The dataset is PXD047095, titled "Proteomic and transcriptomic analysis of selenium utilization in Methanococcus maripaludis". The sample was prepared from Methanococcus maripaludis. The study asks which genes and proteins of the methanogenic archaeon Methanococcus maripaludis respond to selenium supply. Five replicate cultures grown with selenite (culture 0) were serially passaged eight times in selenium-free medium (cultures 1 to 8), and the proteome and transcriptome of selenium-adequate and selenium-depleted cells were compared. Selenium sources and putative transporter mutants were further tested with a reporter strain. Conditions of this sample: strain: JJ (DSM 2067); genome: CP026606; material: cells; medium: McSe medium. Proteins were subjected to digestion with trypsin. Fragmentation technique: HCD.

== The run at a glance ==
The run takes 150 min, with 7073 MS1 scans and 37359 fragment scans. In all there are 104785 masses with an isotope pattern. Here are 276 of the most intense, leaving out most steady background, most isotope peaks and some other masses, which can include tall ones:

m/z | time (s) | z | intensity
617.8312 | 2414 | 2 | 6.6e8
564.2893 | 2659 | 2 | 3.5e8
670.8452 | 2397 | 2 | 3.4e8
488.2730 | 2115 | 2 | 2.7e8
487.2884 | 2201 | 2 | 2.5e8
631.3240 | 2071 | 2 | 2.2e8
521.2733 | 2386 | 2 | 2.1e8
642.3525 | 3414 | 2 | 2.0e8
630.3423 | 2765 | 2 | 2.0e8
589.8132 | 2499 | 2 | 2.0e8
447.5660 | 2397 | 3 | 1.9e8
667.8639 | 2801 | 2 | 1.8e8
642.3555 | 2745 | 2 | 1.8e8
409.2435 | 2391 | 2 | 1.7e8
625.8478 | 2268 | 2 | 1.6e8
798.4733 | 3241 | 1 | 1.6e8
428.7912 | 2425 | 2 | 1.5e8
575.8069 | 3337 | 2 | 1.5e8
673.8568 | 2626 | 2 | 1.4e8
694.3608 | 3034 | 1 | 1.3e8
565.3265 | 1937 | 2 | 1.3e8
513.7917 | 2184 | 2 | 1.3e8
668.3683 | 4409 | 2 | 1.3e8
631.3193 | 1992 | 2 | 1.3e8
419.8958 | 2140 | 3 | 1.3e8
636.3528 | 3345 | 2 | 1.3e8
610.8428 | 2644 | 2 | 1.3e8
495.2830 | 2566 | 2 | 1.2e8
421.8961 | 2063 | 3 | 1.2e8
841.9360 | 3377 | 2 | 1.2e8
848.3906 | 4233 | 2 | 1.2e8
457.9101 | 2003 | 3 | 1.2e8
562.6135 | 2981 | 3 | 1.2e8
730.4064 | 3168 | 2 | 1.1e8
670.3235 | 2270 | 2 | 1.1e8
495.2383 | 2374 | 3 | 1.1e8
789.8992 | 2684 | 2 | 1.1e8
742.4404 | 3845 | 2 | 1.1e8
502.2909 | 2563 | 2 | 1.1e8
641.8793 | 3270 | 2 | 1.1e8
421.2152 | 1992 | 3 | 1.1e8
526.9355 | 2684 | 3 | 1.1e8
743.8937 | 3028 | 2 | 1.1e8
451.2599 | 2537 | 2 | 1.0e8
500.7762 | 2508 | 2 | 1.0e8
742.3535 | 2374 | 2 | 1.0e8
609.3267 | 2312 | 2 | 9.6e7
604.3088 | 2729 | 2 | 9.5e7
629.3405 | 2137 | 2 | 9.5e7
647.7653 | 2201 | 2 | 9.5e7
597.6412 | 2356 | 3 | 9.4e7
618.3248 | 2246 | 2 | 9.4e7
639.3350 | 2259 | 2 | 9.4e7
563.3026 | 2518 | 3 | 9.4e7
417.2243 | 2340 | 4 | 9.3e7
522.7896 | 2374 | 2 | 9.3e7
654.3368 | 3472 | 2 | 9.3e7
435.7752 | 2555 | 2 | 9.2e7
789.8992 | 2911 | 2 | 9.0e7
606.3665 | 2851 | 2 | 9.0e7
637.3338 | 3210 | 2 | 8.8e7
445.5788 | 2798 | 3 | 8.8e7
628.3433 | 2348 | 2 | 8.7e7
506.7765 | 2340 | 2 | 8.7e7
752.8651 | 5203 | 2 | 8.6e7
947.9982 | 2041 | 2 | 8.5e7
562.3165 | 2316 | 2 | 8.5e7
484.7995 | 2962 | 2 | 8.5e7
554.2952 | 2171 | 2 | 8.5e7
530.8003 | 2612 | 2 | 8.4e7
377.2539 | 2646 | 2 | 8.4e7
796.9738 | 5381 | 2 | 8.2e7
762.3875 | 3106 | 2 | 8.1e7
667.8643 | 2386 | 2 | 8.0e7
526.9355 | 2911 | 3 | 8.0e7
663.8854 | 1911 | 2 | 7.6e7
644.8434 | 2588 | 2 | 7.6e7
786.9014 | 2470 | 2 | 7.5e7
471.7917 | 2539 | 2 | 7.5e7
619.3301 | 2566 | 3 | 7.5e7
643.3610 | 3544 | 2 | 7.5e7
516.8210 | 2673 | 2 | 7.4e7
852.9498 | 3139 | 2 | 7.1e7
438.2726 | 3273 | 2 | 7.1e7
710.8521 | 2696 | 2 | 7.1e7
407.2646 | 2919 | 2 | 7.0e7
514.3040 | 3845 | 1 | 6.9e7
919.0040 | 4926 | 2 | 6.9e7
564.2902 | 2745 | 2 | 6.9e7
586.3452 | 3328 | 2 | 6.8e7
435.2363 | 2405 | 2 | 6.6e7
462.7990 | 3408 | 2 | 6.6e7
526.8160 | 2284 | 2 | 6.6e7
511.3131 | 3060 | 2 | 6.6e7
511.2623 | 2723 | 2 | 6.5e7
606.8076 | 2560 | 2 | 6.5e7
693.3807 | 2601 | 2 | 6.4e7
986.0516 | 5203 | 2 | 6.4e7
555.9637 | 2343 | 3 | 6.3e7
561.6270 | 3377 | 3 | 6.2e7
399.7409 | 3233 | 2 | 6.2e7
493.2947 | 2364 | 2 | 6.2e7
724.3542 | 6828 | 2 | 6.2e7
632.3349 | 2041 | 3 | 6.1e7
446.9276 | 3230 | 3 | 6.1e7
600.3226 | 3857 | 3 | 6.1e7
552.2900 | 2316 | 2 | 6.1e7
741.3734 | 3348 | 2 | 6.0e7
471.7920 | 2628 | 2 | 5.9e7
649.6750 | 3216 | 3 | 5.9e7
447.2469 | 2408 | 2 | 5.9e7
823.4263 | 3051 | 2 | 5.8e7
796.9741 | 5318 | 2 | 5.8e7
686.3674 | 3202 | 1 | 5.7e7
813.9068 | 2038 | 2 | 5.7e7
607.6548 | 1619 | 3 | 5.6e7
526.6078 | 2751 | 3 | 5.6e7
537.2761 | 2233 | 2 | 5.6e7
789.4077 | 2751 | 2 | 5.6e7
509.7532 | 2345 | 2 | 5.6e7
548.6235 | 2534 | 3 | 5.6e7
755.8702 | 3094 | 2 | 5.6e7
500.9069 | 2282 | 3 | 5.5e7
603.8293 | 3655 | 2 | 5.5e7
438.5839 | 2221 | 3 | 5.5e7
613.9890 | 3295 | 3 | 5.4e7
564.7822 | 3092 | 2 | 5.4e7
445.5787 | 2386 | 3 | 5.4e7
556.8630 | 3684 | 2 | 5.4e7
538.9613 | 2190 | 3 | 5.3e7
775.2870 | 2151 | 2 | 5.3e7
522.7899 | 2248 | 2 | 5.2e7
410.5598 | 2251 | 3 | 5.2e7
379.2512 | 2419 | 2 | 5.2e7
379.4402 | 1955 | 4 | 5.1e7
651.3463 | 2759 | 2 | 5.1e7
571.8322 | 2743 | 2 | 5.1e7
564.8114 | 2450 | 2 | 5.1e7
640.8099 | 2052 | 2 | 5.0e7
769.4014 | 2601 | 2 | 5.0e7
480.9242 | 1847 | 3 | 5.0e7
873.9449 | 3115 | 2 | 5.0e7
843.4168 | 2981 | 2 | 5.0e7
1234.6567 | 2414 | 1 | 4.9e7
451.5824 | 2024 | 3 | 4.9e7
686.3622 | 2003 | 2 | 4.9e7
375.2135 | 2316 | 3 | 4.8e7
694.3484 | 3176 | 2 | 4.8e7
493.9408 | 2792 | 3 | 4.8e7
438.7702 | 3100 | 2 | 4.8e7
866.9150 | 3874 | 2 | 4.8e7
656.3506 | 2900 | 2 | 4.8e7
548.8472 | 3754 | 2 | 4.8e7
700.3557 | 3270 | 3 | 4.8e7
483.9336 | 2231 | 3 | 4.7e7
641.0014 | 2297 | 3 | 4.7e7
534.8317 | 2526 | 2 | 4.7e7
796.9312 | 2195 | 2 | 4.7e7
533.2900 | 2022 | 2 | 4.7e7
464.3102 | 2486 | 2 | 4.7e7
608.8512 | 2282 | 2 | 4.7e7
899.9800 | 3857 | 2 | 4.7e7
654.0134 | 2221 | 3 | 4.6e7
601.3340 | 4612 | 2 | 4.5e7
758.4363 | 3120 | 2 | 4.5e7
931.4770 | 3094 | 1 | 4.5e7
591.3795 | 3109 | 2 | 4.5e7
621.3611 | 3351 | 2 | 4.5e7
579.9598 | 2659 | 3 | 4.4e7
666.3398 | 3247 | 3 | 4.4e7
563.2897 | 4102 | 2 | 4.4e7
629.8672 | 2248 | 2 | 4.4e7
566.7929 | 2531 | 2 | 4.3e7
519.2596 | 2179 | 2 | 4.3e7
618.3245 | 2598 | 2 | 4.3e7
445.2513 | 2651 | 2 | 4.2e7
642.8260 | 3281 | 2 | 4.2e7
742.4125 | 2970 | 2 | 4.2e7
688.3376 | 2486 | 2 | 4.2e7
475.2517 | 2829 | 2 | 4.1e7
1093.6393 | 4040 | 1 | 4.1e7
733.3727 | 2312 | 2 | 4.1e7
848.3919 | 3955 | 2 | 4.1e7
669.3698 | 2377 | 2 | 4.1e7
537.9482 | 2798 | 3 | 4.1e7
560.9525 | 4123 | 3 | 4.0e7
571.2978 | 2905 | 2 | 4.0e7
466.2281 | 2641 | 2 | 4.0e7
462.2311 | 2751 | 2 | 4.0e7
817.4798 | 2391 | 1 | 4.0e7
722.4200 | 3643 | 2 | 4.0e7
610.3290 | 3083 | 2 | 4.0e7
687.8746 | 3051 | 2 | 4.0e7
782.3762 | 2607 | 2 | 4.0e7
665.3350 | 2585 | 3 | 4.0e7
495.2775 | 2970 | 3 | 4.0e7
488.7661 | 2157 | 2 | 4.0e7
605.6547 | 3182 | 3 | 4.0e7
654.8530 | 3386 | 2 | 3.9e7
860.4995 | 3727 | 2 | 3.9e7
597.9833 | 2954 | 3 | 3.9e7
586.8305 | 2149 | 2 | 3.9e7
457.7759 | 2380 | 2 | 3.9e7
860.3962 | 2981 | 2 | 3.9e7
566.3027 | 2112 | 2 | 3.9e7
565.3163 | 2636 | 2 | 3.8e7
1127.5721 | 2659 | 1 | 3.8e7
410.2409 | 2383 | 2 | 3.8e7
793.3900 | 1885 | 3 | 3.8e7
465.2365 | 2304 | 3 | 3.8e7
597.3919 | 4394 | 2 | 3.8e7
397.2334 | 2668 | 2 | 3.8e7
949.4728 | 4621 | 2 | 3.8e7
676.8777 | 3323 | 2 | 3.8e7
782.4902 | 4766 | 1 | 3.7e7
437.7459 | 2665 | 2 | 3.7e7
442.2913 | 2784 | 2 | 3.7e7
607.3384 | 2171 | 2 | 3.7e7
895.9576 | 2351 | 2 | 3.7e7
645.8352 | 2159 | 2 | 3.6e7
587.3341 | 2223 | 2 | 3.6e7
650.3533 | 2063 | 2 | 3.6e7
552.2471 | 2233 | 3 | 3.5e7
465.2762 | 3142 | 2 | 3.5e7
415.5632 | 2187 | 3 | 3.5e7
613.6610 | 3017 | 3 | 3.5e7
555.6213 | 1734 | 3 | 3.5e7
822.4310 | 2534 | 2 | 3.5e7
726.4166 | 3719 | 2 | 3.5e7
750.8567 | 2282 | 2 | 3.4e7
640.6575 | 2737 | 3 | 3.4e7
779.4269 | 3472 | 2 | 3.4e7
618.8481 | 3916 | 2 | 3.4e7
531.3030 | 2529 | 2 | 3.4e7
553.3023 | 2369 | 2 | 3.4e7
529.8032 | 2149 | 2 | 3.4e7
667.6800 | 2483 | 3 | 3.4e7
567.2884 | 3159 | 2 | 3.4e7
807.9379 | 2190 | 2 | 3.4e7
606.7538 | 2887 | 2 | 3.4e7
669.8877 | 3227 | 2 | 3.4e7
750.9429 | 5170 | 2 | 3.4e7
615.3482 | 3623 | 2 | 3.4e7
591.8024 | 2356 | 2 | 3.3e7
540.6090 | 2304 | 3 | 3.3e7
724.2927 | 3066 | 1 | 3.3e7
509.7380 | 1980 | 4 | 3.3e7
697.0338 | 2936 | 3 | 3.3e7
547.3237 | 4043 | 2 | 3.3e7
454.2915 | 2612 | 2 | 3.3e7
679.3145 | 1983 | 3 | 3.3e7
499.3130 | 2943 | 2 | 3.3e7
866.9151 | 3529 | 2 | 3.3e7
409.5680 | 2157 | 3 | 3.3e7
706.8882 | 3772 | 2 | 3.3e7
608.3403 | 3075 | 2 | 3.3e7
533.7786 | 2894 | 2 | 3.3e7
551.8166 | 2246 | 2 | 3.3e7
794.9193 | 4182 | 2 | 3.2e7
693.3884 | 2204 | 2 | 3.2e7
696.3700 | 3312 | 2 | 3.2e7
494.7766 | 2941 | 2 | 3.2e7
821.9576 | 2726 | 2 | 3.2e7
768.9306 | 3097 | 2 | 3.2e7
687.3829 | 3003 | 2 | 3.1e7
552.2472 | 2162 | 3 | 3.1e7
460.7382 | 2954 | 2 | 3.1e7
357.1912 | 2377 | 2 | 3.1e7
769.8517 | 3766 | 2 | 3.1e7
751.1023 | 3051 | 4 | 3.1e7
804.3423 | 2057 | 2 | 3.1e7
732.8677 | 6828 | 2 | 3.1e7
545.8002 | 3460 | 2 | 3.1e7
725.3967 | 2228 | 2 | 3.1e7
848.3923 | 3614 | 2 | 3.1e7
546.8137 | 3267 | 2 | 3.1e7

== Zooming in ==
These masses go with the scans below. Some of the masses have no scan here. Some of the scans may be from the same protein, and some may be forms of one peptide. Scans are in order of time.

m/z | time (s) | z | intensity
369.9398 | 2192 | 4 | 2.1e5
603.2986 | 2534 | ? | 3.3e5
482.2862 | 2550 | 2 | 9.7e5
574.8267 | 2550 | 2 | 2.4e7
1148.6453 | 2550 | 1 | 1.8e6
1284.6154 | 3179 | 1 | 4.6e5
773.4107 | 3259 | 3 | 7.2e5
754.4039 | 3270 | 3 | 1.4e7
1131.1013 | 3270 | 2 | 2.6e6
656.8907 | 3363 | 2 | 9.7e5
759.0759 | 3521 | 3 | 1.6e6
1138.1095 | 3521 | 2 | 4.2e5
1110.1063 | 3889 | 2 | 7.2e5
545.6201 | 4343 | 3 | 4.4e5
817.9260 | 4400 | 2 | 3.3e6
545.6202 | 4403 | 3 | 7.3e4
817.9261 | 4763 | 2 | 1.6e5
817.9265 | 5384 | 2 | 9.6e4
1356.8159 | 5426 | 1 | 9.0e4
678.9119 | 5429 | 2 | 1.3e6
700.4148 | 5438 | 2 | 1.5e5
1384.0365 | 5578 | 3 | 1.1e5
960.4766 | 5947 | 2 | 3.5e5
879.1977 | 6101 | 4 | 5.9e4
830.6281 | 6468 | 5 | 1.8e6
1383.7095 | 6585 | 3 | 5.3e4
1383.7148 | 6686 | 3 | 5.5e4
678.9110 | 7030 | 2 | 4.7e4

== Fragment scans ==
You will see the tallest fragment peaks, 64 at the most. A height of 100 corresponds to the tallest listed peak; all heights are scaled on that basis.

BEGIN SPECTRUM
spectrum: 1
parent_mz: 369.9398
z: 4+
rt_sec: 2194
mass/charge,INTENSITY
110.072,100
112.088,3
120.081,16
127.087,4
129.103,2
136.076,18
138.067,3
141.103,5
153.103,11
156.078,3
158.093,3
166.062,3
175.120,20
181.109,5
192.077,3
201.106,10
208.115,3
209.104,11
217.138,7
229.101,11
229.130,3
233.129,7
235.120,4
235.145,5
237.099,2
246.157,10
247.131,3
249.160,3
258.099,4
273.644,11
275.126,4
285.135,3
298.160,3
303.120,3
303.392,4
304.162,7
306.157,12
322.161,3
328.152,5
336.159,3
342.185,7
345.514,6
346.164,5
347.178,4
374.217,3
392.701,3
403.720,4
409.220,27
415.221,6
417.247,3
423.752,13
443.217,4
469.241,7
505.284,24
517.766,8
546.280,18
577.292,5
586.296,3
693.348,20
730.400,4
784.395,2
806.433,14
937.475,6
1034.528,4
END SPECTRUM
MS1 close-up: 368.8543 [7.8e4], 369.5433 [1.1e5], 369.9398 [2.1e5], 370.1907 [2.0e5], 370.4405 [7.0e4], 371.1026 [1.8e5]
Candidate: PAHHPMLFHYAR (confidence 0.99)
Protein: F420-non-reducing hydrogenase large subunit (HNP85_000520, A0A8T4CLH4)
Explained peaks: 175.120 y1+, 246.157 y2+, 409.220 y3+, 546.280 y4+, 273.644 y4++, 693.348 y5+, 347.178 y5++, 806.433 y6+, 403.720 y6++, 937.475 y7+, 469.241 y7++, 1034.528 y8+, 517.766 y8++, 345.514 y8+++, 586.296 y9++, 306.157 b3+, 443.217 b4+, 336.159 b6++, 784.395 b7+, 392.701 b7++, 158.093 y1-NH3+, 229.130 y2-NH3+, 141.103 a2+, 415.221 a4+, 181.109 AH-CO internal, 201.106 PM-CO internal, 209.104 AH internal, 229.101 PM internal, 235.120 HP internal, 247.131 HH-CO internal, 275.126 HH internal, 285.135 FH internal, 342.185 PML internal, 346.164 AHH internal, 110.072 immonium H, 112.088 immonium R-NH3, 120.081 immonium F, 136.076 immonium Y

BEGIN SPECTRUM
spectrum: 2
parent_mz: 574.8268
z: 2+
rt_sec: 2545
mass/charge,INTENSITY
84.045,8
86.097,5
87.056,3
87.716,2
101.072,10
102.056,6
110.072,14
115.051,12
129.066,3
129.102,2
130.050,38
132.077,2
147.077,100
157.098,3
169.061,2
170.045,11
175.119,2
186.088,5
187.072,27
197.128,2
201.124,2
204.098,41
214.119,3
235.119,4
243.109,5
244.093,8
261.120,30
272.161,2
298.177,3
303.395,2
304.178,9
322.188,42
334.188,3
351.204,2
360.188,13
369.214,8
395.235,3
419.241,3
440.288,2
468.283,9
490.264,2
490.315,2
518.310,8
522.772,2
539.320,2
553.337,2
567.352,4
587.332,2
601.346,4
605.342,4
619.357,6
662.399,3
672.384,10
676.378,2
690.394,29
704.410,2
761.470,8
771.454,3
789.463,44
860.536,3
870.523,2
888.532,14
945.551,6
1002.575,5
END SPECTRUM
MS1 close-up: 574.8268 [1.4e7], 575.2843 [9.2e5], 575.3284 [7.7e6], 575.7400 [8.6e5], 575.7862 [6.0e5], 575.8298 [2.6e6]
Candidate: AIHPVTAVVGGQ (confidence 0.99)
Protein: F420-non-reducing hydrogenase large subunit (HNP85_000520, A0A8T4CLH4)
Explained peaks: 147.077 y1+, 204.098 y2+, 261.120 y3+, 360.188 y4+, 322.188 b3+, 419.241 b4+, 518.310 b5+, 619.357 b6+, 690.394 b7+, 789.463 b8+, 395.235 b8++, 888.532 b9+, 945.551 b10+, 1002.575 b11+, 129.066 y1-H2O+, 130.050 y1-NH3+, 186.088 y2-H2O+, 187.072 y2-NH3+, 243.109 y3-H2O+, 244.093 y3-NH3+, 304.178 b3-H2O+, 601.346 b6-H2O+, 672.384 b7-H2O+, 771.454 b8-H2O+, 870.523 b9-H2O+, 490.315 a5+, 662.399 a7+, 761.470 a8+, 860.536 a9+, 87.056 GG-CO internal, 115.051 GG internal, 129.102 VG-CO internal, 157.098 VG internal, 197.128 PV internal, 201.124 VT internal, 214.119 VGG internal, 235.119 HP internal, 272.161 VTA internal, 298.177 PVT internal, 334.188 HPV internal, 369.214 PVTA internal, 468.283 PVTAV internal, 567.352 PVTAVV internal, 84.045 immonium Q-NH3, 86.097 immonium L/I, 101.072 immonium Q, 110.072 immonium H

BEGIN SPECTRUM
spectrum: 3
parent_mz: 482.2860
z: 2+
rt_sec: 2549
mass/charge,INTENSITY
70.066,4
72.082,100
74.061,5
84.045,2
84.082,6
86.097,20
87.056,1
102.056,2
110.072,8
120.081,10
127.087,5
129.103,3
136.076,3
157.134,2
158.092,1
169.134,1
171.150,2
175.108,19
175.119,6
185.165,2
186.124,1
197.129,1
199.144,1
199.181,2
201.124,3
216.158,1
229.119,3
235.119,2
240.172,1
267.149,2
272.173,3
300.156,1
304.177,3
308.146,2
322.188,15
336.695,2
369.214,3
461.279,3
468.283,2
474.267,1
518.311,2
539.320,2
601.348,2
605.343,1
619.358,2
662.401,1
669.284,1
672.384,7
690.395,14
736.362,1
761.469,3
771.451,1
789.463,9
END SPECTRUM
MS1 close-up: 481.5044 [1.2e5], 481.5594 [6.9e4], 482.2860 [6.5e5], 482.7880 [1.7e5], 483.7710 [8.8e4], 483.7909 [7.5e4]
Against scan 2, the neutral mass is about 185.08 Da lighter. The two peak together, so the shorter may have broken off the longer in the ion source. Recurring here: that scan's b3+, b5+, b6+, b7+ and b8+. Moved by the same mass: scan 2's y4+ to 175.108 (y2+ here).
Candidate: AIHPVTAVVG (confidence 0.98)
Protein: F420-non-reducing hydrogenase large subunit (HNP85_000520, A0A8T4CLH4)
Explained peaks: 175.108 y2+, 322.188 b3+, 518.311 b5+, 619.358 b6+, 690.395 b7+, 789.463 b8+, 304.177 b3-H2O+, 601.348 b6-H2O+, 672.384 b7-H2O+, 336.695 b7-H2O++, 771.451 b8-H2O+, 157.134 a2+, 662.401 a7+, 761.469 a8+, 169.134 PV-CO internal, 171.150 VV-CO internal, 197.129 PV internal, 199.144 VV internal, 201.124 VT internal, 235.119 HP internal, 369.214 PVTA internal, 468.283 PVTAV internal, 70.066 immonium P, 72.082 immonium V, 74.061 immonium T, 86.097 immonium L/I, 110.072 immonium H

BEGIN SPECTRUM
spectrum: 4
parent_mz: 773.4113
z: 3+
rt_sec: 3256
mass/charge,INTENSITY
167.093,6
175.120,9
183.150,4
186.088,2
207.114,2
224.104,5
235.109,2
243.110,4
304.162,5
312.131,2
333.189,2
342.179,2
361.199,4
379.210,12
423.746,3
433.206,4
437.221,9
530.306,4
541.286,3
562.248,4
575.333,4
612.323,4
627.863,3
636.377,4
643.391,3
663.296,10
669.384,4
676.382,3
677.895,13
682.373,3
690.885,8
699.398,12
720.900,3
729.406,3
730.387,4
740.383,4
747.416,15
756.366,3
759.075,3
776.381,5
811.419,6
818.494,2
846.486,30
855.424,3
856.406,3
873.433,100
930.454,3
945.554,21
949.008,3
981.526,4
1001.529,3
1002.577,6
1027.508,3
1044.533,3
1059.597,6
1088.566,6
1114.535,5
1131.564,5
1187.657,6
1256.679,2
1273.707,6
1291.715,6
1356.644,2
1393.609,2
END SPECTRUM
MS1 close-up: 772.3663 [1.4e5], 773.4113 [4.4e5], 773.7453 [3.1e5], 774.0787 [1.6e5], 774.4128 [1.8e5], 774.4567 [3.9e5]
Candidate: no peptide assigned

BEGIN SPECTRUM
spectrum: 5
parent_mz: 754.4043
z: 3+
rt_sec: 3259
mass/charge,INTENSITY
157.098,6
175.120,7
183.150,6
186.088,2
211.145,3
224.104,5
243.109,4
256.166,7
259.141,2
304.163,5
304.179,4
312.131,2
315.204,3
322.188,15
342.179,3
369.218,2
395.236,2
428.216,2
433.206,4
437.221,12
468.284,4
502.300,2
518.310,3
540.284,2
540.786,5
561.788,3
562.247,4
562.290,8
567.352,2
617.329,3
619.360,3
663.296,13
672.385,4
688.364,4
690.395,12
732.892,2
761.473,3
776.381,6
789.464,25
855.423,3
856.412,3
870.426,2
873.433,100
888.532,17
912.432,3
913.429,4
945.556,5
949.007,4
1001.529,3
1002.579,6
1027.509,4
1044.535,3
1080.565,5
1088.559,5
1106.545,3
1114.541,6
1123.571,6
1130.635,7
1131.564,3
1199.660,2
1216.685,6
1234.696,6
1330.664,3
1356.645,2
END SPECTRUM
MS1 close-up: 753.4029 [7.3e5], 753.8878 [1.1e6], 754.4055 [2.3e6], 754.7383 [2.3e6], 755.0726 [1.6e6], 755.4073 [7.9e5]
Relative to scan 2, the neutral mass is about 1112.55 Da heavier. Shared peaks include scan 2's b5+, b6+, b7+, b8+, b8++, b9+, b10+ and b11+.
Candidate: AIHPVTAVVGGQSK[+43.0058]PLTEEER (confidence 0.90)
Protein: F420-non-reducing hydrogenase large subunit (HNP85_000520, A0A8T4CLH4)
Explained peaks: 175.120 y1+, 304.163 y2+, 433.206 y3+, 562.247 y4+, 663.296 y5+, 776.381 y6+, 873.433 y7+, 437.221 y7++, 1044.535 y8+, 1131.564 y9+, 322.188 b3+, 518.310 b5+, 619.360 b6+, 690.395 b7+, 789.464 b8+, 395.236 b8++, 888.532 b9+, 945.556 b10+, 1002.579 b11+, 1130.635 b12+, 855.423 y7-H2O+, 856.412 y7-NH3+, 428.216 y7-H2O++, 1027.509 y8-NH3+, 1114.541 y9-NH3+, 1356.645 y12-NH3+, 304.179 b3-H2O+, 672.385 b7-H2O+, 1199.660 b13-H2O+, 761.473 a8+, 157.098 VG internal, 183.150 PL-CO internal, 186.088 GQ internal, 211.145 PL internal, 243.109 GGQ internal, 256.166 VVG internal, 259.141 SK[+43.0058] internal, 342.179 VGGQ internal, 369.218 PVTA internal, 468.284 PVTAV internal, 567.352 PVTAVV internal

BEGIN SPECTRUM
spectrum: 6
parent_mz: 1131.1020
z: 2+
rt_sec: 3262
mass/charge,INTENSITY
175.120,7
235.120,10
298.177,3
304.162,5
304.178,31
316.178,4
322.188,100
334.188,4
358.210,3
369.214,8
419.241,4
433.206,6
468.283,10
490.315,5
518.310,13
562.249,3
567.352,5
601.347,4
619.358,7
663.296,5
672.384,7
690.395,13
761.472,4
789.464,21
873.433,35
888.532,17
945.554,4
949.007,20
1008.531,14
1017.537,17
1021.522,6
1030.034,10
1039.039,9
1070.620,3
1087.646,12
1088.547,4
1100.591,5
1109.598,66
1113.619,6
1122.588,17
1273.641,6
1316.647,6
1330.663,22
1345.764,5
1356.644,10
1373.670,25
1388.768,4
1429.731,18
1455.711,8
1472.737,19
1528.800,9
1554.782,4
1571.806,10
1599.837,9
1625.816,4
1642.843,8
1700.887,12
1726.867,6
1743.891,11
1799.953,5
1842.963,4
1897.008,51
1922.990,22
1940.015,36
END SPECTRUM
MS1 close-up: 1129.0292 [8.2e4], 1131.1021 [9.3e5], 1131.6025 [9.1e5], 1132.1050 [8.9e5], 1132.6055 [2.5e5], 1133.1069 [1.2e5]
The same neutral mass as scan 5, in a different charge state and at about the same time. Shared peaks include scan 5's b9+, b10+, y1+, y2+, y3+, y4+, y5+ and y7+.
Candidate: AIHPVTAVVGGQSK[+43.0058]PLTEEER (confidence 0.50); alternatively anything else (confidence 0.50)
Protein: F420-non-reducing hydrogenase large subunit (HNP85_000520, A0A8T4CLH4), if the peptide is right
Explained peaks: 175.120 y1+, 304.162 y2+, 433.206 y3+, 562.249 y4+, 663.296 y5+, 873.433 y7+, 1316.647 y11+, 1373.670 y12+, 1472.737 y13+, 1571.806 y14+, 1642.843 y15+, 1743.891 y16+, 1842.963 y17+, 1940.015 y18+, 1039.039 y19++, 322.188 b3+, 419.241 b4+, 518.310 b5+, 619.358 b6+, 690.395 b7+, 789.464 b8+, 888.532 b9+, 945.554 b10+, 1388.768 b14+, 1356.644 y12-NH3+, 1455.711 y13-NH3+, 1554.782 y14-NH3+, 1625.816 y15-NH3+, 1726.867 y16-NH3+, 1922.990 y18-NH3+, 1030.034 y19-H2O++, 304.178 b3-H2O+, 601.347 b6-H2O+, 672.384 b7-H2O+, 490.315 a5+, 761.472 a8+, 1122.588 prec-NH3++, 235.120 HP internal, 298.177 PVT internal, 334.188 HPV internal, 369.214 PVTA internal, 468.283 PVTAV internal, 567.352 PVTAVV internal

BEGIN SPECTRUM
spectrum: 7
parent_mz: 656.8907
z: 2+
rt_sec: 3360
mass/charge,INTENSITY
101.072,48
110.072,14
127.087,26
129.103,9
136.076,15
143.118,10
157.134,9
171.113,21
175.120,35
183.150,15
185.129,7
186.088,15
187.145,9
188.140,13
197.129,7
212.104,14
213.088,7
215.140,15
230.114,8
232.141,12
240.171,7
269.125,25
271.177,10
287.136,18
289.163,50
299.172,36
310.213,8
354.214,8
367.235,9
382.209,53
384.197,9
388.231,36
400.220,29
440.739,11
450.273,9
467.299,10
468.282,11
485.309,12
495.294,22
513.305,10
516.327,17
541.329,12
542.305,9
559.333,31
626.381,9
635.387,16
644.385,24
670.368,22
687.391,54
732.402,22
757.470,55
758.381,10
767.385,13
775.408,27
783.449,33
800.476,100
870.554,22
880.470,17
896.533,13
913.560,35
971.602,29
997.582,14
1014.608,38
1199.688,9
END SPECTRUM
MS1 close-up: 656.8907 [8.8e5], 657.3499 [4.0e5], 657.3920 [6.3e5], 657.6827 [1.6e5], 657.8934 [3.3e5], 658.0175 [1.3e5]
Candidate: IGQTIIQK[+43.0058]VGGR (confidence 0.90)
Protein: F420-non-reducing hydrogenase large subunit (HNP85_000520, A0A8T4CLH4)
Explained peaks: 175.120 y1+, 232.141 y2+, 289.163 y3+, 388.231 y4+, 559.333 y5+, 687.391 y6+, 800.476 y7+, 913.560 y8+, 1014.608 y9+, 1199.688 y11+, 171.113 b2+, 299.172 b3+, 400.220 b4+, 513.305 b5+, 542.305 y5-NH3+, 670.368 y6-NH3+, 783.449 y7-NH3+, 896.533 y8-NH3+, 997.582 y9-NH3+, 382.209 b4-H2O+, 495.294 b5-H2O+, 143.118 a2+, 271.177 a3+, 485.309 a5+, 186.088 GQ internal, 187.145 TI-CO internal, 197.129 TI-H2O internal, 212.104 QT-H2O internal, 215.140 TI internal, 230.114 QT internal, 269.125 GQT-H2O internal, 287.136 GQT internal, 101.072 immonium Q

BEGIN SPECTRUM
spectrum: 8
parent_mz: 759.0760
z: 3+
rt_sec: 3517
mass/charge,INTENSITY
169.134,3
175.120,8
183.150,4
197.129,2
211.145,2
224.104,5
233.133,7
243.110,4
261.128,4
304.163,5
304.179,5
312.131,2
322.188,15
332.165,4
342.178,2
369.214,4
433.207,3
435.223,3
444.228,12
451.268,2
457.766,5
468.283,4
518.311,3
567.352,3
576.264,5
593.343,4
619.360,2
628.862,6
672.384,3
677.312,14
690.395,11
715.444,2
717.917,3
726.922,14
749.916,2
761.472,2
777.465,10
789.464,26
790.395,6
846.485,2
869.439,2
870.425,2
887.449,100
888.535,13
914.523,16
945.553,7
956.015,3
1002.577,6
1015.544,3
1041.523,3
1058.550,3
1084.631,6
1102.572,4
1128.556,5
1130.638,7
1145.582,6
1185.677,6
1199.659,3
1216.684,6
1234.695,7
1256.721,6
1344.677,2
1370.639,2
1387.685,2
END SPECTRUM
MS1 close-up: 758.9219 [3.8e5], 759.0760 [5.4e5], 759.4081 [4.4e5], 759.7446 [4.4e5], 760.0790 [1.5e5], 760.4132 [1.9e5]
Candidate: AIHPVTAVVGGQSKPLTE[+57.0215]EER (confidence 0.35); alternatively AIHPVTAVVGGQSK[+57.0215]PLTEEER (confidence 0.30); alternatively anything else (confidence 0.35)
The fragments leave the site open.
Protein: F420-non-reducing hydrogenase large subunit (HNP85_000520, A0A8T4CLH4), if the peptide is right
Explained peaks for the first candidate: 175.120 y1+, 304.163 y2+, 433.207 y3+, 1058.550 y8+, 1145.582 y9+, 1387.685 y12+, 322.188 b3+, 518.311 b5+, 619.360 b6+, 690.395 b7+, 789.464 b8+, 888.535 b9+, 945.553 b10+, 1002.577 b11+, 1130.638 b12+, 1041.523 y8-NH3+, 1128.556 y9-NH3+, 304.179 b3-H2O+, 672.384 b7-H2O+, 1199.659 b13-H2O+, 761.472 a8+, 243.110 GGQ internal, 342.178 VGGQ internal, 369.214 PVTA internal, 468.283 PVTAV internal, 567.352 PVTAVV internal

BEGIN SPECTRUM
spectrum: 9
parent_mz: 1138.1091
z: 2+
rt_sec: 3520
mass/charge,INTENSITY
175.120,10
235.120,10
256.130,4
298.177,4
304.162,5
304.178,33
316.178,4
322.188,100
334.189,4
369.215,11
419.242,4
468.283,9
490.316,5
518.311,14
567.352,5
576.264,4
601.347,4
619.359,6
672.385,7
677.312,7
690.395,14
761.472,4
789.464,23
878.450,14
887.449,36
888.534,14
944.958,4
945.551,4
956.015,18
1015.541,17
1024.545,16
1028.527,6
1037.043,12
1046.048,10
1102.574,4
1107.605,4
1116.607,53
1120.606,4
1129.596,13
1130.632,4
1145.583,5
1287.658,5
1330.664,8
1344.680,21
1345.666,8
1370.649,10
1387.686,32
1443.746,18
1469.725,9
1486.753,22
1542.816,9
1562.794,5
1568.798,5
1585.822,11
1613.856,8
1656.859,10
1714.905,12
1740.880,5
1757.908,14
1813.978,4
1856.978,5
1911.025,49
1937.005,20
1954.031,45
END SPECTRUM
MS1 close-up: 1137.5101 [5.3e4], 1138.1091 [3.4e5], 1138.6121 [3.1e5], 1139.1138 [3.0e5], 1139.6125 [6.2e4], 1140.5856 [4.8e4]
Candidate: AIHPVTAVVGGQSKPLTEE[+57.0215]ER (confidence 0.25); alternatively AIHPVTAVVGGQSK[+57.0215]PLTEEER (confidence 0.25); alternatively AIHPVTAVVGGQSKPLTE[+57.0215]EER (confidence 0.25); alternatively anything else (confidence 0.25)
The fragments leave the site open.
Protein: F420-non-reducing hydrogenase large subunit (HNP85_000520, A0A8T4CLH4), if the peptide is right
Explained peaks for the first candidate: 175.120 y1+, 304.162 y2+, 1145.583 y9+, 1330.664 y11+, 1387.686 y12+, 1486.753 y13+, 1585.822 y14+, 1656.859 y15+, 1757.908 y16+, 1856.978 y17+, 1954.031 y18+, 1046.048 y19++, 322.188 b3+, 419.242 b4+, 518.311 b5+, 619.359 b6+, 690.395 b7+, 789.464 b8+, 888.534 b9+, 945.551 b10+, 1130.632 b12+, 1370.649 y12-NH3+, 1469.725 y13-NH3+, 1568.798 y14-NH3+, 1740.880 y16-NH3+, 1937.005 y18-NH3+, 1037.043 y19-H2O++, 304.178 b3-H2O+, 601.347 b6-H2O+, 672.385 b7-H2O+, 490.316 a5+, 761.472 a8+, 1129.596 prec-NH3++, 235.120 HP internal, 298.177 PVT internal, 334.189 HPV internal, 369.215 PVTA internal, 468.283 PVTAV internal, 567.352 PVTAVV internal

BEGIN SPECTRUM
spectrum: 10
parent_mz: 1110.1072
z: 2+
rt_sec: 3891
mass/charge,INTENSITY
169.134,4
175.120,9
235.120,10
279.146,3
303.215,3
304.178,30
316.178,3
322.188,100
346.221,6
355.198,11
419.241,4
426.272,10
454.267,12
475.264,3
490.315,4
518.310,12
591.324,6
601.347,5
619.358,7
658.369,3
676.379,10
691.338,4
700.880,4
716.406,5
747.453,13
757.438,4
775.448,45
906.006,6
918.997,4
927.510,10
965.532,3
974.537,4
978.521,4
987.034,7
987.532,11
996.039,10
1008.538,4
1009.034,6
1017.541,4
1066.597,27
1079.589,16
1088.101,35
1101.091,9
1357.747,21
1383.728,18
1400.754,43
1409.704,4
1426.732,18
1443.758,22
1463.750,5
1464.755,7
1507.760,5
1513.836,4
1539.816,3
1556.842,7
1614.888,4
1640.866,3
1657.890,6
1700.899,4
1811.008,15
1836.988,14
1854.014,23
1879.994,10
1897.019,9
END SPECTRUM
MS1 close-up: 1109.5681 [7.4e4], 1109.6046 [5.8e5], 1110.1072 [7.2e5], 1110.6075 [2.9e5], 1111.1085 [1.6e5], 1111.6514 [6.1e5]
Candidate: AIHPVTAVVGGQSKPLTEEER picked at isotope +1 (confidence 0.50); alternatively anything else (confidence 0.50)
Protein: F420-non-reducing hydrogenase large subunit (HNP85_000520, A0A8T4CLH4), if the peptide is right
Explained peaks: 175.120 y1+, 1700.899 y16+, 1897.019 y18+, 1017.541 y19++, 322.188 b3+, 419.241 b4+, 518.310 b5+, 619.358 b6+, 1879.994 y18-NH3+, 1008.538 y19-H2O++, 1009.034 y19-NH3++, 304.178 b3-H2O+, 601.347 b6-H2O+, 490.315 a5+, 1101.091 prec-NH3++, 426.272 SKPL internal

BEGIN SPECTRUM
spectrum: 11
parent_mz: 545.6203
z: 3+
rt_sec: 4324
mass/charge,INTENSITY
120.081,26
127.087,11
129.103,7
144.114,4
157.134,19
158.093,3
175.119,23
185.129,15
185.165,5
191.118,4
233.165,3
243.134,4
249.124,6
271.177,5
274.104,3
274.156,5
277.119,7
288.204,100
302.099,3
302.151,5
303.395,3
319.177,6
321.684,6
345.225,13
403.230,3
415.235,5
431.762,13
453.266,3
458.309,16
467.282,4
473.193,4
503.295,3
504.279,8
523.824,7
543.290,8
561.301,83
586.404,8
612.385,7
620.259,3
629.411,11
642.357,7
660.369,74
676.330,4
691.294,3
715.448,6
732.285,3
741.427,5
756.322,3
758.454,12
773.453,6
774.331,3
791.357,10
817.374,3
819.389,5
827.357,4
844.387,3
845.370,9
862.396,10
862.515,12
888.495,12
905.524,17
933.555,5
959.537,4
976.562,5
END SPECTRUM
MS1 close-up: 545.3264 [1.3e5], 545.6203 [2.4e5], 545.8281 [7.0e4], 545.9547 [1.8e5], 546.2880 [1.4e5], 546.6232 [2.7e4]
Candidate: K[+43.0058]FLEDDAIVGTDIR (confidence 0.65); alternatively [+43.0058]-KFLEDDAIVGTDIR (confidence 0.25)
The fragments leave the site open.
Protein: F420-non-reducing hydrogenase large subunit (HNP85_000520, A0A8T4CLH4)
Explained peaks for the first candidate: 175.119 y1+, 288.204 y2+, 403.230 y3+, 504.279 y4+, 660.369 y6+, 773.453 y7+, 319.177 b2+, 561.301 b4+, 676.330 b5+, 791.357 b6+, 862.396 b7+, 158.093 y1-NH3+, 271.177 y2-NH3+, 642.357 y6-H2O+, 321.684 y6-H2O++, 302.151 b2-NH3+, 415.235 b3-NH3+, 543.290 b4-H2O+, 774.331 b6-NH3+, 844.387 b7-H2O+, 845.370 b7-NH3+, 144.114 a1+, 157.134 AI-CO internal, 185.129 AI internal, 243.134 LE internal, 274.104 GTD internal, 302.099 DDA internal, 120.081 immonium F

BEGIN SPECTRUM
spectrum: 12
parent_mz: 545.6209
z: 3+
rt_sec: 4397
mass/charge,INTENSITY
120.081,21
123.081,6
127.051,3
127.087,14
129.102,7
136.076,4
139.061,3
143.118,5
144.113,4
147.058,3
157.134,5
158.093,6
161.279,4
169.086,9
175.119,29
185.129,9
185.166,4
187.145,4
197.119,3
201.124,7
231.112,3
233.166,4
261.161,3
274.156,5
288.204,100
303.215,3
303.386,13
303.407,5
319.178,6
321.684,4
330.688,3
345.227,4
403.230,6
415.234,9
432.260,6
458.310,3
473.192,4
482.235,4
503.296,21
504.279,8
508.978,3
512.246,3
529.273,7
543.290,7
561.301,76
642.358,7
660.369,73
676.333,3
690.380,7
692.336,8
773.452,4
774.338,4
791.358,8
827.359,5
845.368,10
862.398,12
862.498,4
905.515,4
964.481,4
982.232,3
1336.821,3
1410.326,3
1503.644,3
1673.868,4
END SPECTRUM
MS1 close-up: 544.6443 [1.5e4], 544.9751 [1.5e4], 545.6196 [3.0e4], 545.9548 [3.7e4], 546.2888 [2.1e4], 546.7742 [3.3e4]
Candidate: K[+43.0058]FLEDDAIVGTDIR (confidence 0.85); alternatively [+43.0058]-KFLEDDAIVGTDIR (confidence 0.05)
The fragments leave the site open.
Protein: F420-non-reducing hydrogenase large subunit (HNP85_000520, A0A8T4CLH4)
Explained peaks for the first candidate: 175.119 y1+, 288.204 y2+, 403.230 y3+, 504.279 y4+, 660.369 y6+, 330.688 y6++, 773.452 y7+, 319.178 b2+, 432.260 b3+, 561.301 b4+, 676.333 b5+, 791.358 b6+, 862.398 b7+, 158.093 y1-NH3+, 642.358 y6-H2O+, 321.684 y6-H2O++, 415.234 b3-NH3+, 543.290 b4-H2O+, 774.338 b6-NH3+, 845.368 b7-NH3+, 144.113 a1+, 157.134 AI-CO internal, 185.129 AI internal, 233.166 FL-CO internal, 261.161 FL internal, 473.192 LEDD internal, 120.081 immonium F

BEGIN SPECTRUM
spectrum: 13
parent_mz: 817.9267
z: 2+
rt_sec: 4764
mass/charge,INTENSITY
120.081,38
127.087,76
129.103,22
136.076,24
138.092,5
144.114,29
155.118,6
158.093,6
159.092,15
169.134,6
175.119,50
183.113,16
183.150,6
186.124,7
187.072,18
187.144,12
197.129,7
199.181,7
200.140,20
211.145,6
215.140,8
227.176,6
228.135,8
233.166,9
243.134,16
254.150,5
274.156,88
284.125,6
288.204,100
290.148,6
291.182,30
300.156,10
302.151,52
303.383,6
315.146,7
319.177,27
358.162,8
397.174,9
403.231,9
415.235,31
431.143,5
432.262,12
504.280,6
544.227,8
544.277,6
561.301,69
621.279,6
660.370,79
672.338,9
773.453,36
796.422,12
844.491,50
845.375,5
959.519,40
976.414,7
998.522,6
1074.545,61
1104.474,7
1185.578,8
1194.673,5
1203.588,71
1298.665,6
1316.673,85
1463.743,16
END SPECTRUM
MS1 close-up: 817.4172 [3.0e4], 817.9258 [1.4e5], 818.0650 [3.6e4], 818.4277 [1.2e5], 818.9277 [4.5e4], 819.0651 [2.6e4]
Same neutral mass as scan 12, at another charge, but 6 min later. Shared peaks include scan 12's b3+, b4+, y1+, y2+, y3+, y4+, y6+ and y7+.
Candidate: K[+43.0058]FLEDDAIVGTDIR (confidence 0.65); alternatively [+43.0058]-KFLEDDAIVGTDIR (confidence 0.25)
The fragments leave the site open.
Protein: F420-non-reducing hydrogenase large subunit (HNP85_000520, A0A8T4CLH4)
Explained peaks for the first candidate: 175.119 y1+, 288.204 y2+, 403.231 y3+, 504.280 y4+, 660.370 y6+, 773.453 y7+, 844.491 y8+, 959.519 y9+, 1203.588 y11+, 1316.673 y12+, 1463.743 y13+, 319.177 b2+, 432.262 b3+, 561.301 b4+, 1074.545 b9+, 158.093 y1-NH3+, 1185.578 y11-H2O+, 1298.665 y12-H2O+, 302.151 b2-NH3+, 415.235 b3-NH3+, 544.277 b4-NH3+, 845.375 b7-NH3+, 144.114 a1+, 291.182 a2+, 187.072 DA internal, 215.140 LE-CO internal, 243.134 LE internal, 300.156 DAI internal, 358.162 LED internal, 431.143 EDDA internal, 120.081 immonium F

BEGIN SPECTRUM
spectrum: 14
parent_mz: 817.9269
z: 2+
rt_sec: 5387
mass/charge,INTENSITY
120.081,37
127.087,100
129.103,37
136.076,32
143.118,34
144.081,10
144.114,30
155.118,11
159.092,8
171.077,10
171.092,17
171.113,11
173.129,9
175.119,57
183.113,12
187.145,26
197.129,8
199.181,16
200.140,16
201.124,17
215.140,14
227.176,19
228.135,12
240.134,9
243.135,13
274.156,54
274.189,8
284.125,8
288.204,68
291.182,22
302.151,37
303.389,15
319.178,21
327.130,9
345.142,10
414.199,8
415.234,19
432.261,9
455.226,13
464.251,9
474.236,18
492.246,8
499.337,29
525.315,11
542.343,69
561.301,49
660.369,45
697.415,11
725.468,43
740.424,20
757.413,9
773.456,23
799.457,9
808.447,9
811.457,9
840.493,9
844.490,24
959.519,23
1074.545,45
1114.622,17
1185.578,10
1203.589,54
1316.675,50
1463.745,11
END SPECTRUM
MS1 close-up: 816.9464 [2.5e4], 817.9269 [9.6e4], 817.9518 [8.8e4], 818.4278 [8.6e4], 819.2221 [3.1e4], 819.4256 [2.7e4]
Same neutral mass as scan 12, at another charge, but 16 min later. The peaks in common include that scan's b2+, b3+, b4+, y1+, y2+, y6+ and y7+.
Candidate: K[+43.0058]FLEDDAIVGTDIR (confidence 0.85); alternatively anything else (confidence 0.15)
Protein: F420-non-reducing hydrogenase large subunit (HNP85_000520, A0A8T4CLH4)
Explained peaks: 175.119 y1+, 288.204 y2+, 660.369 y6+, 773.456 y7+, 844.490 y8+, 959.519 y9+, 1203.589 y11+, 1316.675 y12+, 1463.745 y13+, 319.178 b2+, 432.261 b3+, 561.301 b4+, 1074.545 b9+, 1185.578 y11-H2O+, 302.151 b2-NH3+, 415.234 b3-NH3+, 144.114 a1+, 291.182 a2+, 215.140 LE-CO internal, 243.135 LE internal, 120.081 immonium F

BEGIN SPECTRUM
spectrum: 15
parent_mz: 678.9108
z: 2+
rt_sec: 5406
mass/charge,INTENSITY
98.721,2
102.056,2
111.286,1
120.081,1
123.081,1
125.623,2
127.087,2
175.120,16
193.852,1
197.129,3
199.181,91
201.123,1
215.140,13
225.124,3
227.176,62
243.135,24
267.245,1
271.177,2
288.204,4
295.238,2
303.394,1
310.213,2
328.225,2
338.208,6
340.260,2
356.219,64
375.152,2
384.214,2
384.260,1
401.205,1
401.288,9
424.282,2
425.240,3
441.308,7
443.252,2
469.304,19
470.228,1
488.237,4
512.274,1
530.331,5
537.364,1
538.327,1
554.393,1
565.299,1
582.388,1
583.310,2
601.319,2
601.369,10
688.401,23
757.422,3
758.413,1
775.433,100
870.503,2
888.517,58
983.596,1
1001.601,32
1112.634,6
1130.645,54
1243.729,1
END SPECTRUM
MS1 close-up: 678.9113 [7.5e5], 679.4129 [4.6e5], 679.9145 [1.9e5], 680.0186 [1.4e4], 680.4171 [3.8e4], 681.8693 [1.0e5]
Candidate: LIELISSAELIR (confidence 0.99)
Protein: F420-non-reducing hydrogenase large subunit (HNP85_000520, A0A8T4CLH4)
Explained peaks: 175.120 y1+, 288.204 y2+, 401.288 y3+, 530.331 y4+, 601.369 y5+, 688.401 y6+, 775.433 y7+, 888.517 y8+, 1001.601 y9+, 1130.645 y10+, 1243.729 y11+, 227.176 b2+, 356.219 b3+, 469.304 b4+, 582.388 b5+, 271.177 y2-NH3+, 384.260 y3-NH3+, 757.422 y7-H2O+, 758.413 y7-NH3+, 870.503 y8-H2O+, 983.596 y9-H2O+, 1112.634 y10-H2O+, 338.208 b3-H2O+, 199.181 a2+, 328.225 a3+, 441.308 a4+, 554.393 a5+, 201.123 IS internal, 215.140 IE-CO internal, 225.124 IE-H2O internal, 243.135 IE internal, 375.152 SSAE internal, 401.205 SAEL internal, 443.252 ELIS internal, 102.056 immonium E

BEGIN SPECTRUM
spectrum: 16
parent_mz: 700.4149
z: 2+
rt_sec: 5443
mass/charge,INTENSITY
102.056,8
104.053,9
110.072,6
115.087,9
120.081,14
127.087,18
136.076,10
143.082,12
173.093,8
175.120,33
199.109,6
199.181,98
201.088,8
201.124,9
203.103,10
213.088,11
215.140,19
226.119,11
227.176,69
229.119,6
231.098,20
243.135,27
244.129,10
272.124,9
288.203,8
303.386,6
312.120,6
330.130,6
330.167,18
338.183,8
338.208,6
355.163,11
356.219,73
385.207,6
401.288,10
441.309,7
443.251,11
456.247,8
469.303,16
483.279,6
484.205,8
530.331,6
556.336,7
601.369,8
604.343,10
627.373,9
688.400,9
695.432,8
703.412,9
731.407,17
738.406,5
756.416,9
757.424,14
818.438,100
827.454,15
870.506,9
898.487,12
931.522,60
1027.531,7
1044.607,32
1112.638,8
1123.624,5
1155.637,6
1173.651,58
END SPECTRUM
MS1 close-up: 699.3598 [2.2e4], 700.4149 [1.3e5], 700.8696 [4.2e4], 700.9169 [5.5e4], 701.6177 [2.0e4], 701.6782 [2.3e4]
Candidate: not identified

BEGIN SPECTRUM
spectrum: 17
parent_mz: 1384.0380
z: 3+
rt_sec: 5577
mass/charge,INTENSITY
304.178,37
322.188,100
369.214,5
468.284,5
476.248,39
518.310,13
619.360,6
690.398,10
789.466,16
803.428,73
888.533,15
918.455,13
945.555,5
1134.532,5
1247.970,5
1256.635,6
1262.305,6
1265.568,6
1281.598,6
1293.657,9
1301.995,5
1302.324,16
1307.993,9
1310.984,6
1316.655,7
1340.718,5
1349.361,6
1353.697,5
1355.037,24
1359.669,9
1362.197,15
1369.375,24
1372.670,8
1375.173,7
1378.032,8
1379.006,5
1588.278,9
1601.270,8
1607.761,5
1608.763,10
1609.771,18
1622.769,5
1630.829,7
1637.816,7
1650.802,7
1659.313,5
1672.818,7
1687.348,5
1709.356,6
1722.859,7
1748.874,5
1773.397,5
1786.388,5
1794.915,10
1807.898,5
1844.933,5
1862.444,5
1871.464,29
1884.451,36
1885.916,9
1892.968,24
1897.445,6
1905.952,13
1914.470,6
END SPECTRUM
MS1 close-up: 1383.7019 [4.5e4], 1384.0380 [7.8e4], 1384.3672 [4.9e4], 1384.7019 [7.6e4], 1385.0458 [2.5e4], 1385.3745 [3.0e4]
Candidate: AIHPVTAVVGGQSKPLTEEEREELLK[+58.0055]M[+15.9949]SENLVDTAER (confidence 0.15); alternatively AIHPVTAVVGGQSK[+58.0055]PLTEEEREELLKM[+15.9949]SENLVDTAER (confidence 0.15); alternatively anything else (confidence 0.70)
The fragments leave the site open.
Protein: F420-non-reducing hydrogenase large subunit (HNP85_000520, A0A8T4CLH4), if the peptide is right
Explained peaks for the first candidate: 476.248 y4+, 803.428 y7+, 322.188 b3+, 518.310 b5+, 619.360 b6+, 690.398 b7+, 789.466 b8+, 888.533 b9+, 945.555 b10+, 1672.818 y29-NH3++, 1807.898 y32-H2O++, 1905.952 y34-H2O++, 304.178 b3-H2O+, 1378.032 prec-H2O+++, 369.214 PVTA internal, 468.284 PVTAV internal

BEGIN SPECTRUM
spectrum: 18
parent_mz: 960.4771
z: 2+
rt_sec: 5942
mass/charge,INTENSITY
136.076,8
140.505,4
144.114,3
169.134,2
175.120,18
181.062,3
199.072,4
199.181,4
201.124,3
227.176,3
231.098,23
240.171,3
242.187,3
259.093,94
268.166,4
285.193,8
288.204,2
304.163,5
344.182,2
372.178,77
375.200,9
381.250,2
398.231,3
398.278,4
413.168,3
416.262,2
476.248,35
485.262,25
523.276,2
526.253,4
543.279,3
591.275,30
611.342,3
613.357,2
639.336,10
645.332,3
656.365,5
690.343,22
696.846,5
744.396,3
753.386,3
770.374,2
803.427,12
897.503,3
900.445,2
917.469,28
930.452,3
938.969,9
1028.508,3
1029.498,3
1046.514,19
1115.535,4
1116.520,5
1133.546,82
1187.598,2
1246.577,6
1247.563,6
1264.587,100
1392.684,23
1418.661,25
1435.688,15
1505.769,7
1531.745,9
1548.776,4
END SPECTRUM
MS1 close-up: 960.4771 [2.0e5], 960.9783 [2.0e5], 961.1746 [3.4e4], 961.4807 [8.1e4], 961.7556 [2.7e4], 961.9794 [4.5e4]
Candidate: EELLK[+43.0058]MSENLVDTAER (confidence 0.90)
Protein: F420-non-reducing hydrogenase large subunit (HNP85_000520, A0A8T4CLH4)
Explained peaks: 175.120 y1+, 304.163 y2+, 375.200 y3+, 476.248 y4+, 591.275 y5+, 690.343 y6+, 803.427 y7+, 917.469 y8+, 1046.514 y9+, 1133.546 y10+, 1264.587 y11+, 1435.688 y12+, 1548.776 y13+, 259.093 b2+, 372.178 b3+, 485.262 b4+, 656.365 b5+, 900.445 y8-NH3+, 1028.508 y9-H2O+, 1115.535 y10-H2O+, 1116.520 y10-NH3+, 1246.577 y11-H2O+, 1247.563 y11-NH3+, 1418.661 y12-NH3+, 1531.745 y13-NH3+, 639.336 b5-NH3+, 770.374 b6-NH3+, 231.098 a2+, 344.182 a3+, 199.181 LL-CO internal, 227.176 LL internal, 285.193 LK[+43.0058] internal, 398.278 LLK[+43.0058] internal

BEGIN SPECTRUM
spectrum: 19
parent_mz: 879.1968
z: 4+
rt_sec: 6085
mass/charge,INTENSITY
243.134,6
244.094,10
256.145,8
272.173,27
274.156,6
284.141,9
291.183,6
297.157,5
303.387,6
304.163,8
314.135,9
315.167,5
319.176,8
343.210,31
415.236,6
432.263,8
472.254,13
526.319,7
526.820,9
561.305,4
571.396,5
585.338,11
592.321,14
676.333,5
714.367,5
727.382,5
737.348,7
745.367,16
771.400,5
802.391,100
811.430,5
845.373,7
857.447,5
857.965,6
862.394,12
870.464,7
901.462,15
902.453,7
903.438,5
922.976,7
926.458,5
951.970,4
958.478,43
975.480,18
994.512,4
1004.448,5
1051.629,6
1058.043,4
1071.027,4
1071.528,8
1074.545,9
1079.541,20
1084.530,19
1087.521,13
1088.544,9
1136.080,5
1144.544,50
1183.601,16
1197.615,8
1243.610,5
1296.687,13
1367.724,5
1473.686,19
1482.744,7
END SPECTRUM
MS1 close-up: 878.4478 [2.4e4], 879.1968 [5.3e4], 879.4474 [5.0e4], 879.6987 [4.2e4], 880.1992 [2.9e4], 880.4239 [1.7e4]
Against scan 12, this peptide measures about 1878.92 Da heavier. Shared peaks include that scan's b2+, b3+, b4+, b5+ and b7+.
Candidate: [+43.0058]-KFLEDDAIVGTDIRVEPTDLVGEGVGC[+57.0215]LEAPR (confidence 0.55); alternatively K[+43.0058]FLEDDAIVGTDIRVEPTDLVGEGVGC[+57.0215]LEAPR (confidence 0.30)
The fragments leave the site open.
Protein: F420-non-reducing hydrogenase large subunit (HNP85_000520, A0A8T4CLH4)
Explained peaks for the first candidate: 272.173 y2+, 343.210 y3+, 472.254 y4+, 585.338 y5+, 745.367 y6+, 802.391 y7+, 901.462 y8+, 958.478 y9+, 1087.521 y10+, 1144.544 y11+, 1243.610 y12+, 319.176 b2+, 432.263 b3+, 561.305 b4+, 676.333 b5+, 862.394 b7+, 975.480 b8+, 1074.545 b9+, 922.976 b16++, 1079.541 b19++, 1136.080 b20++, 1183.601 y22-NH3++, 415.236 b3-NH3+, 845.373 b7-NH3+, 1071.027 b19-NH3++, 291.183 a2+, 243.134 LE internal, 244.094 GEG internal, 314.135 PTD internal, 1071.528 b19-NH3++ iso1

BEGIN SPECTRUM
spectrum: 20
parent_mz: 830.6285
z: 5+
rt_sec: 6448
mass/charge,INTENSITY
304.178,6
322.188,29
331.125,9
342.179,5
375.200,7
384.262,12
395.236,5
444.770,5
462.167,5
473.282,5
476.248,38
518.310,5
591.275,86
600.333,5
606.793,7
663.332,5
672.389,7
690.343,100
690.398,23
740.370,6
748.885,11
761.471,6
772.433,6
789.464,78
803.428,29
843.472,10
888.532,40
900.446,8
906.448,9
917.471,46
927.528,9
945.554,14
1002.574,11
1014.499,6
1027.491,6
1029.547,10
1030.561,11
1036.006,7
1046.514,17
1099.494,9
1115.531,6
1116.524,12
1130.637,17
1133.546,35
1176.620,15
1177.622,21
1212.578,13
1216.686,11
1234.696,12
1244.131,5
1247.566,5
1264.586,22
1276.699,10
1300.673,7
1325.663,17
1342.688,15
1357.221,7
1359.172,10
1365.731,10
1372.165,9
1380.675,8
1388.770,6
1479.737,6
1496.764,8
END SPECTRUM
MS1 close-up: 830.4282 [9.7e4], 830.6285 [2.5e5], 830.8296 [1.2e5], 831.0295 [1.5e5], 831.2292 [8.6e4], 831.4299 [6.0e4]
Candidate: unassigned

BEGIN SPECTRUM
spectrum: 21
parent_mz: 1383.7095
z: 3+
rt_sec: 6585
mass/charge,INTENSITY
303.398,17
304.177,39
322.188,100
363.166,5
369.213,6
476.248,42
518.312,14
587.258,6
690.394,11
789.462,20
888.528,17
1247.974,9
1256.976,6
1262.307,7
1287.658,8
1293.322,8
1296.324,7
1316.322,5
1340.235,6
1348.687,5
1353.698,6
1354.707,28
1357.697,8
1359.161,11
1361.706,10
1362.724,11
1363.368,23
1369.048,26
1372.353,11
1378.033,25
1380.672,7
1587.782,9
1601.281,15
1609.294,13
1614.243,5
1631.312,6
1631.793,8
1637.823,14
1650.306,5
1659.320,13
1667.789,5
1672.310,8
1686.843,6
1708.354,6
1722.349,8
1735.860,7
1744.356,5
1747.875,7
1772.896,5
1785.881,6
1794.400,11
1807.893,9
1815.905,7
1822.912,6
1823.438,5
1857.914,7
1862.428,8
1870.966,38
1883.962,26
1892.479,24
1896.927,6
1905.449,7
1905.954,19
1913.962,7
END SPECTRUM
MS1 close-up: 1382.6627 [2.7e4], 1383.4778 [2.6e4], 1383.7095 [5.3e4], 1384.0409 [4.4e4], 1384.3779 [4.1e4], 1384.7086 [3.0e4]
Candidate: none found

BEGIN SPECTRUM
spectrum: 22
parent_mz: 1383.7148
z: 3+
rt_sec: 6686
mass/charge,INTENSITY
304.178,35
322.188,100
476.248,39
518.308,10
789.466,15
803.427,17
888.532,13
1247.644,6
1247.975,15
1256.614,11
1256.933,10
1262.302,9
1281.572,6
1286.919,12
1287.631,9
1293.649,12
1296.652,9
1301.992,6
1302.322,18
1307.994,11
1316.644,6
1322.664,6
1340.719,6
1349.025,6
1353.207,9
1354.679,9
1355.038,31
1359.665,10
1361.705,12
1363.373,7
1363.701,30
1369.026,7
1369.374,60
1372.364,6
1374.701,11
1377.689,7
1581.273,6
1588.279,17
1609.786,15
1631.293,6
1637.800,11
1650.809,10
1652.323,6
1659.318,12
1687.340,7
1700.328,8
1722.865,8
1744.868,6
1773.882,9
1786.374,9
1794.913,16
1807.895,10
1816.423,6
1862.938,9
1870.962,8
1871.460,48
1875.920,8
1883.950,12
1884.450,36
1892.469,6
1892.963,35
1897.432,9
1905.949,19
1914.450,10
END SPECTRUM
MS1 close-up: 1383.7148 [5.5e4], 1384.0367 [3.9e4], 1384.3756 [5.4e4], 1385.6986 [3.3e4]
Candidate: unidentified

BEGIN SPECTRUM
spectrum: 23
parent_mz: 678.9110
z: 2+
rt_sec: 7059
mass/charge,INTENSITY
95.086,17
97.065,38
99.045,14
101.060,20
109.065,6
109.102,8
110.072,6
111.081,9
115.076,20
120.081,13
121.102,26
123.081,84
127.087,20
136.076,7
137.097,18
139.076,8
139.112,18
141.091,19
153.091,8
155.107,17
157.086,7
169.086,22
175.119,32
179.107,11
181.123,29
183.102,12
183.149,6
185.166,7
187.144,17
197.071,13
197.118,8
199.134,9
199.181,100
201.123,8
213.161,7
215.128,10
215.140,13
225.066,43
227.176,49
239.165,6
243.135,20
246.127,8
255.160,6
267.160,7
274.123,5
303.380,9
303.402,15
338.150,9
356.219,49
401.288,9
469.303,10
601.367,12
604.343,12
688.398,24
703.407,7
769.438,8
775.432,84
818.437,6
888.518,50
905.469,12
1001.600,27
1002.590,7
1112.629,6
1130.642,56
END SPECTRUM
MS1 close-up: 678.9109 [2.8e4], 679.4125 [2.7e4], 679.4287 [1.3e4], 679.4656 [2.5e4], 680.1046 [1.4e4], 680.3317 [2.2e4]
Same precursor as scan 15, but 28 min later. Shared peaks include scan 15's y1+, y3+, y5+, y6+, y7+, y8+, y9+ and y10+.
Candidate: LIELISSAELIR (confidence 0.99)
Protein: F420-non-reducing hydrogenase large subunit (HNP85_000520, A0A8T4CLH4)
Explained peaks: 175.119 y1+, 401.288 y3+, 601.367 y5+, 688.398 y6+, 775.432 y7+, 888.518 y8+, 1001.600 y9+, 1130.642 y10+, 227.176 b2+, 356.219 b3+, 469.303 b4+, 1112.629 y10-H2O+, 199.181 a2+, 201.123 IS internal, 215.140 IE-CO internal, 243.135 IE internal

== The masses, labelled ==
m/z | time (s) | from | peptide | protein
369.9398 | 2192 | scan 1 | PAHHPMLFHYAR | F420-non-reducing hydrogenase large subunit (A0A8T4CLH4)
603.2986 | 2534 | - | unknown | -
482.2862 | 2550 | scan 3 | AIHPVTAVVG | F420-non-reducing hydrogenase large subunit (A0A8T4CLH4)
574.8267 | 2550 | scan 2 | AIHPVTAVVGGQ | F420-non-reducing hydrogenase large subunit (A0A8T4CLH4)
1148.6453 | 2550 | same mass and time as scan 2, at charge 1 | AIHPVTAVVGGQ | F420-non-reducing hydrogenase large subunit (A0A8T4CLH4)
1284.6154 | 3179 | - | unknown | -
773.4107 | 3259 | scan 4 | unknown | -
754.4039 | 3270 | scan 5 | AIHPVTAVVGGQSK[+43.0058]PLTEEER | F420-non-reducing hydrogenase large subunit (A0A8T4CLH4)
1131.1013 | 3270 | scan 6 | AIHPVTAVVGGQSK[+43.0058]PLTEEER (uncertain) | F420-non-reducing hydrogenase large subunit (A0A8T4CLH4), if the peptide is right
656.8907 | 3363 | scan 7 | IGQTIIQK[+43.0058]VGGR | F420-non-reducing hydrogenase large subunit (A0A8T4CLH4)
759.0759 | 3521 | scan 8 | AIHPVTAVVGGQSKPLTE[+57.0215]EER (only a guess) | F420-non-reducing hydrogenase large subunit (A0A8T4CLH4), if the peptide is right
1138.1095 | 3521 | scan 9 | AIHPVTAVVGGQSKPLTEE[+57.0215]ER (only a guess) | F420-non-reducing hydrogenase large subunit (A0A8T4CLH4), if the peptide is right
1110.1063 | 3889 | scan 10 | AIHPVTAVVGGQSKPLTEEER picked at isotope +1 (uncertain) | F420-non-reducing hydrogenase large subunit (A0A8T4CLH4), if the peptide is right
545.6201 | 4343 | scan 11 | K[+43.0058]FLEDDAIVGTDIR (site uncertain) | F420-non-reducing hydrogenase large subunit (A0A8T4CLH4)
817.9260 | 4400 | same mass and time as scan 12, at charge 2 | K[+43.0058]FLEDDAIVGTDIR (site uncertain) | F420-non-reducing hydrogenase large subunit (A0A8T4CLH4)
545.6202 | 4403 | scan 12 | K[+43.0058]FLEDDAIVGTDIR (site uncertain) | F420-non-reducing hydrogenase large subunit (A0A8T4CLH4)
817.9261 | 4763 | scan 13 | K[+43.0058]FLEDDAIVGTDIR (site uncertain) | F420-non-reducing hydrogenase large subunit (A0A8T4CLH4)
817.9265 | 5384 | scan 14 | K[+43.0058]FLEDDAIVGTDIR | F420-non-reducing hydrogenase large subunit (A0A8T4CLH4)
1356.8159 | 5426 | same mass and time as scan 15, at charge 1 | LIELISSAELIR | F420-non-reducing hydrogenase large subunit (A0A8T4CLH4)
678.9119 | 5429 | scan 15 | LIELISSAELIR | F420-non-reducing hydrogenase large subunit (A0A8T4CLH4)
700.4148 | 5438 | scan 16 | unknown | -
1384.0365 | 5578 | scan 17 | AIHPVTAVVGGQSKPLTEEEREELLK[+58.0055]M[+15.9949]SENLVDTAER (only a guess) | F420-non-reducing hydrogenase large subunit (A0A8T4CLH4), if the peptide is right
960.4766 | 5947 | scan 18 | EELLK[+43.0058]MSENLVDTAER | F420-non-reducing hydrogenase large subunit (A0A8T4CLH4)
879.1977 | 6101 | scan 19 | [+43.0058]-KFLEDDAIVGTDIRVEPTDLVGEGVGC[+57.0215]LEAPR (site uncertain) | F420-non-reducing hydrogenase large subunit (A0A8T4CLH4)
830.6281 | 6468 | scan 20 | unknown | -
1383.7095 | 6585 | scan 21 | unknown | -
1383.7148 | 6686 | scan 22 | unknown | -
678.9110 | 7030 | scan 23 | LIELISSAELIR | F420-non-reducing hydrogenase large subunit (A0A8T4CLH4)

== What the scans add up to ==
- Scans 1, 2, 3, 5, 7, 11, 12, 13, 14, 15, 18, 19 and 23: 9 peptides of F420-non-reducing hydrogenase large subunit (HNP85_000520, A0A8T4CLH4). These scans cover residues 149-197 and 320-375 of its 471 residues. Scans 6, 8, 9, 10 and 17 may belong here too.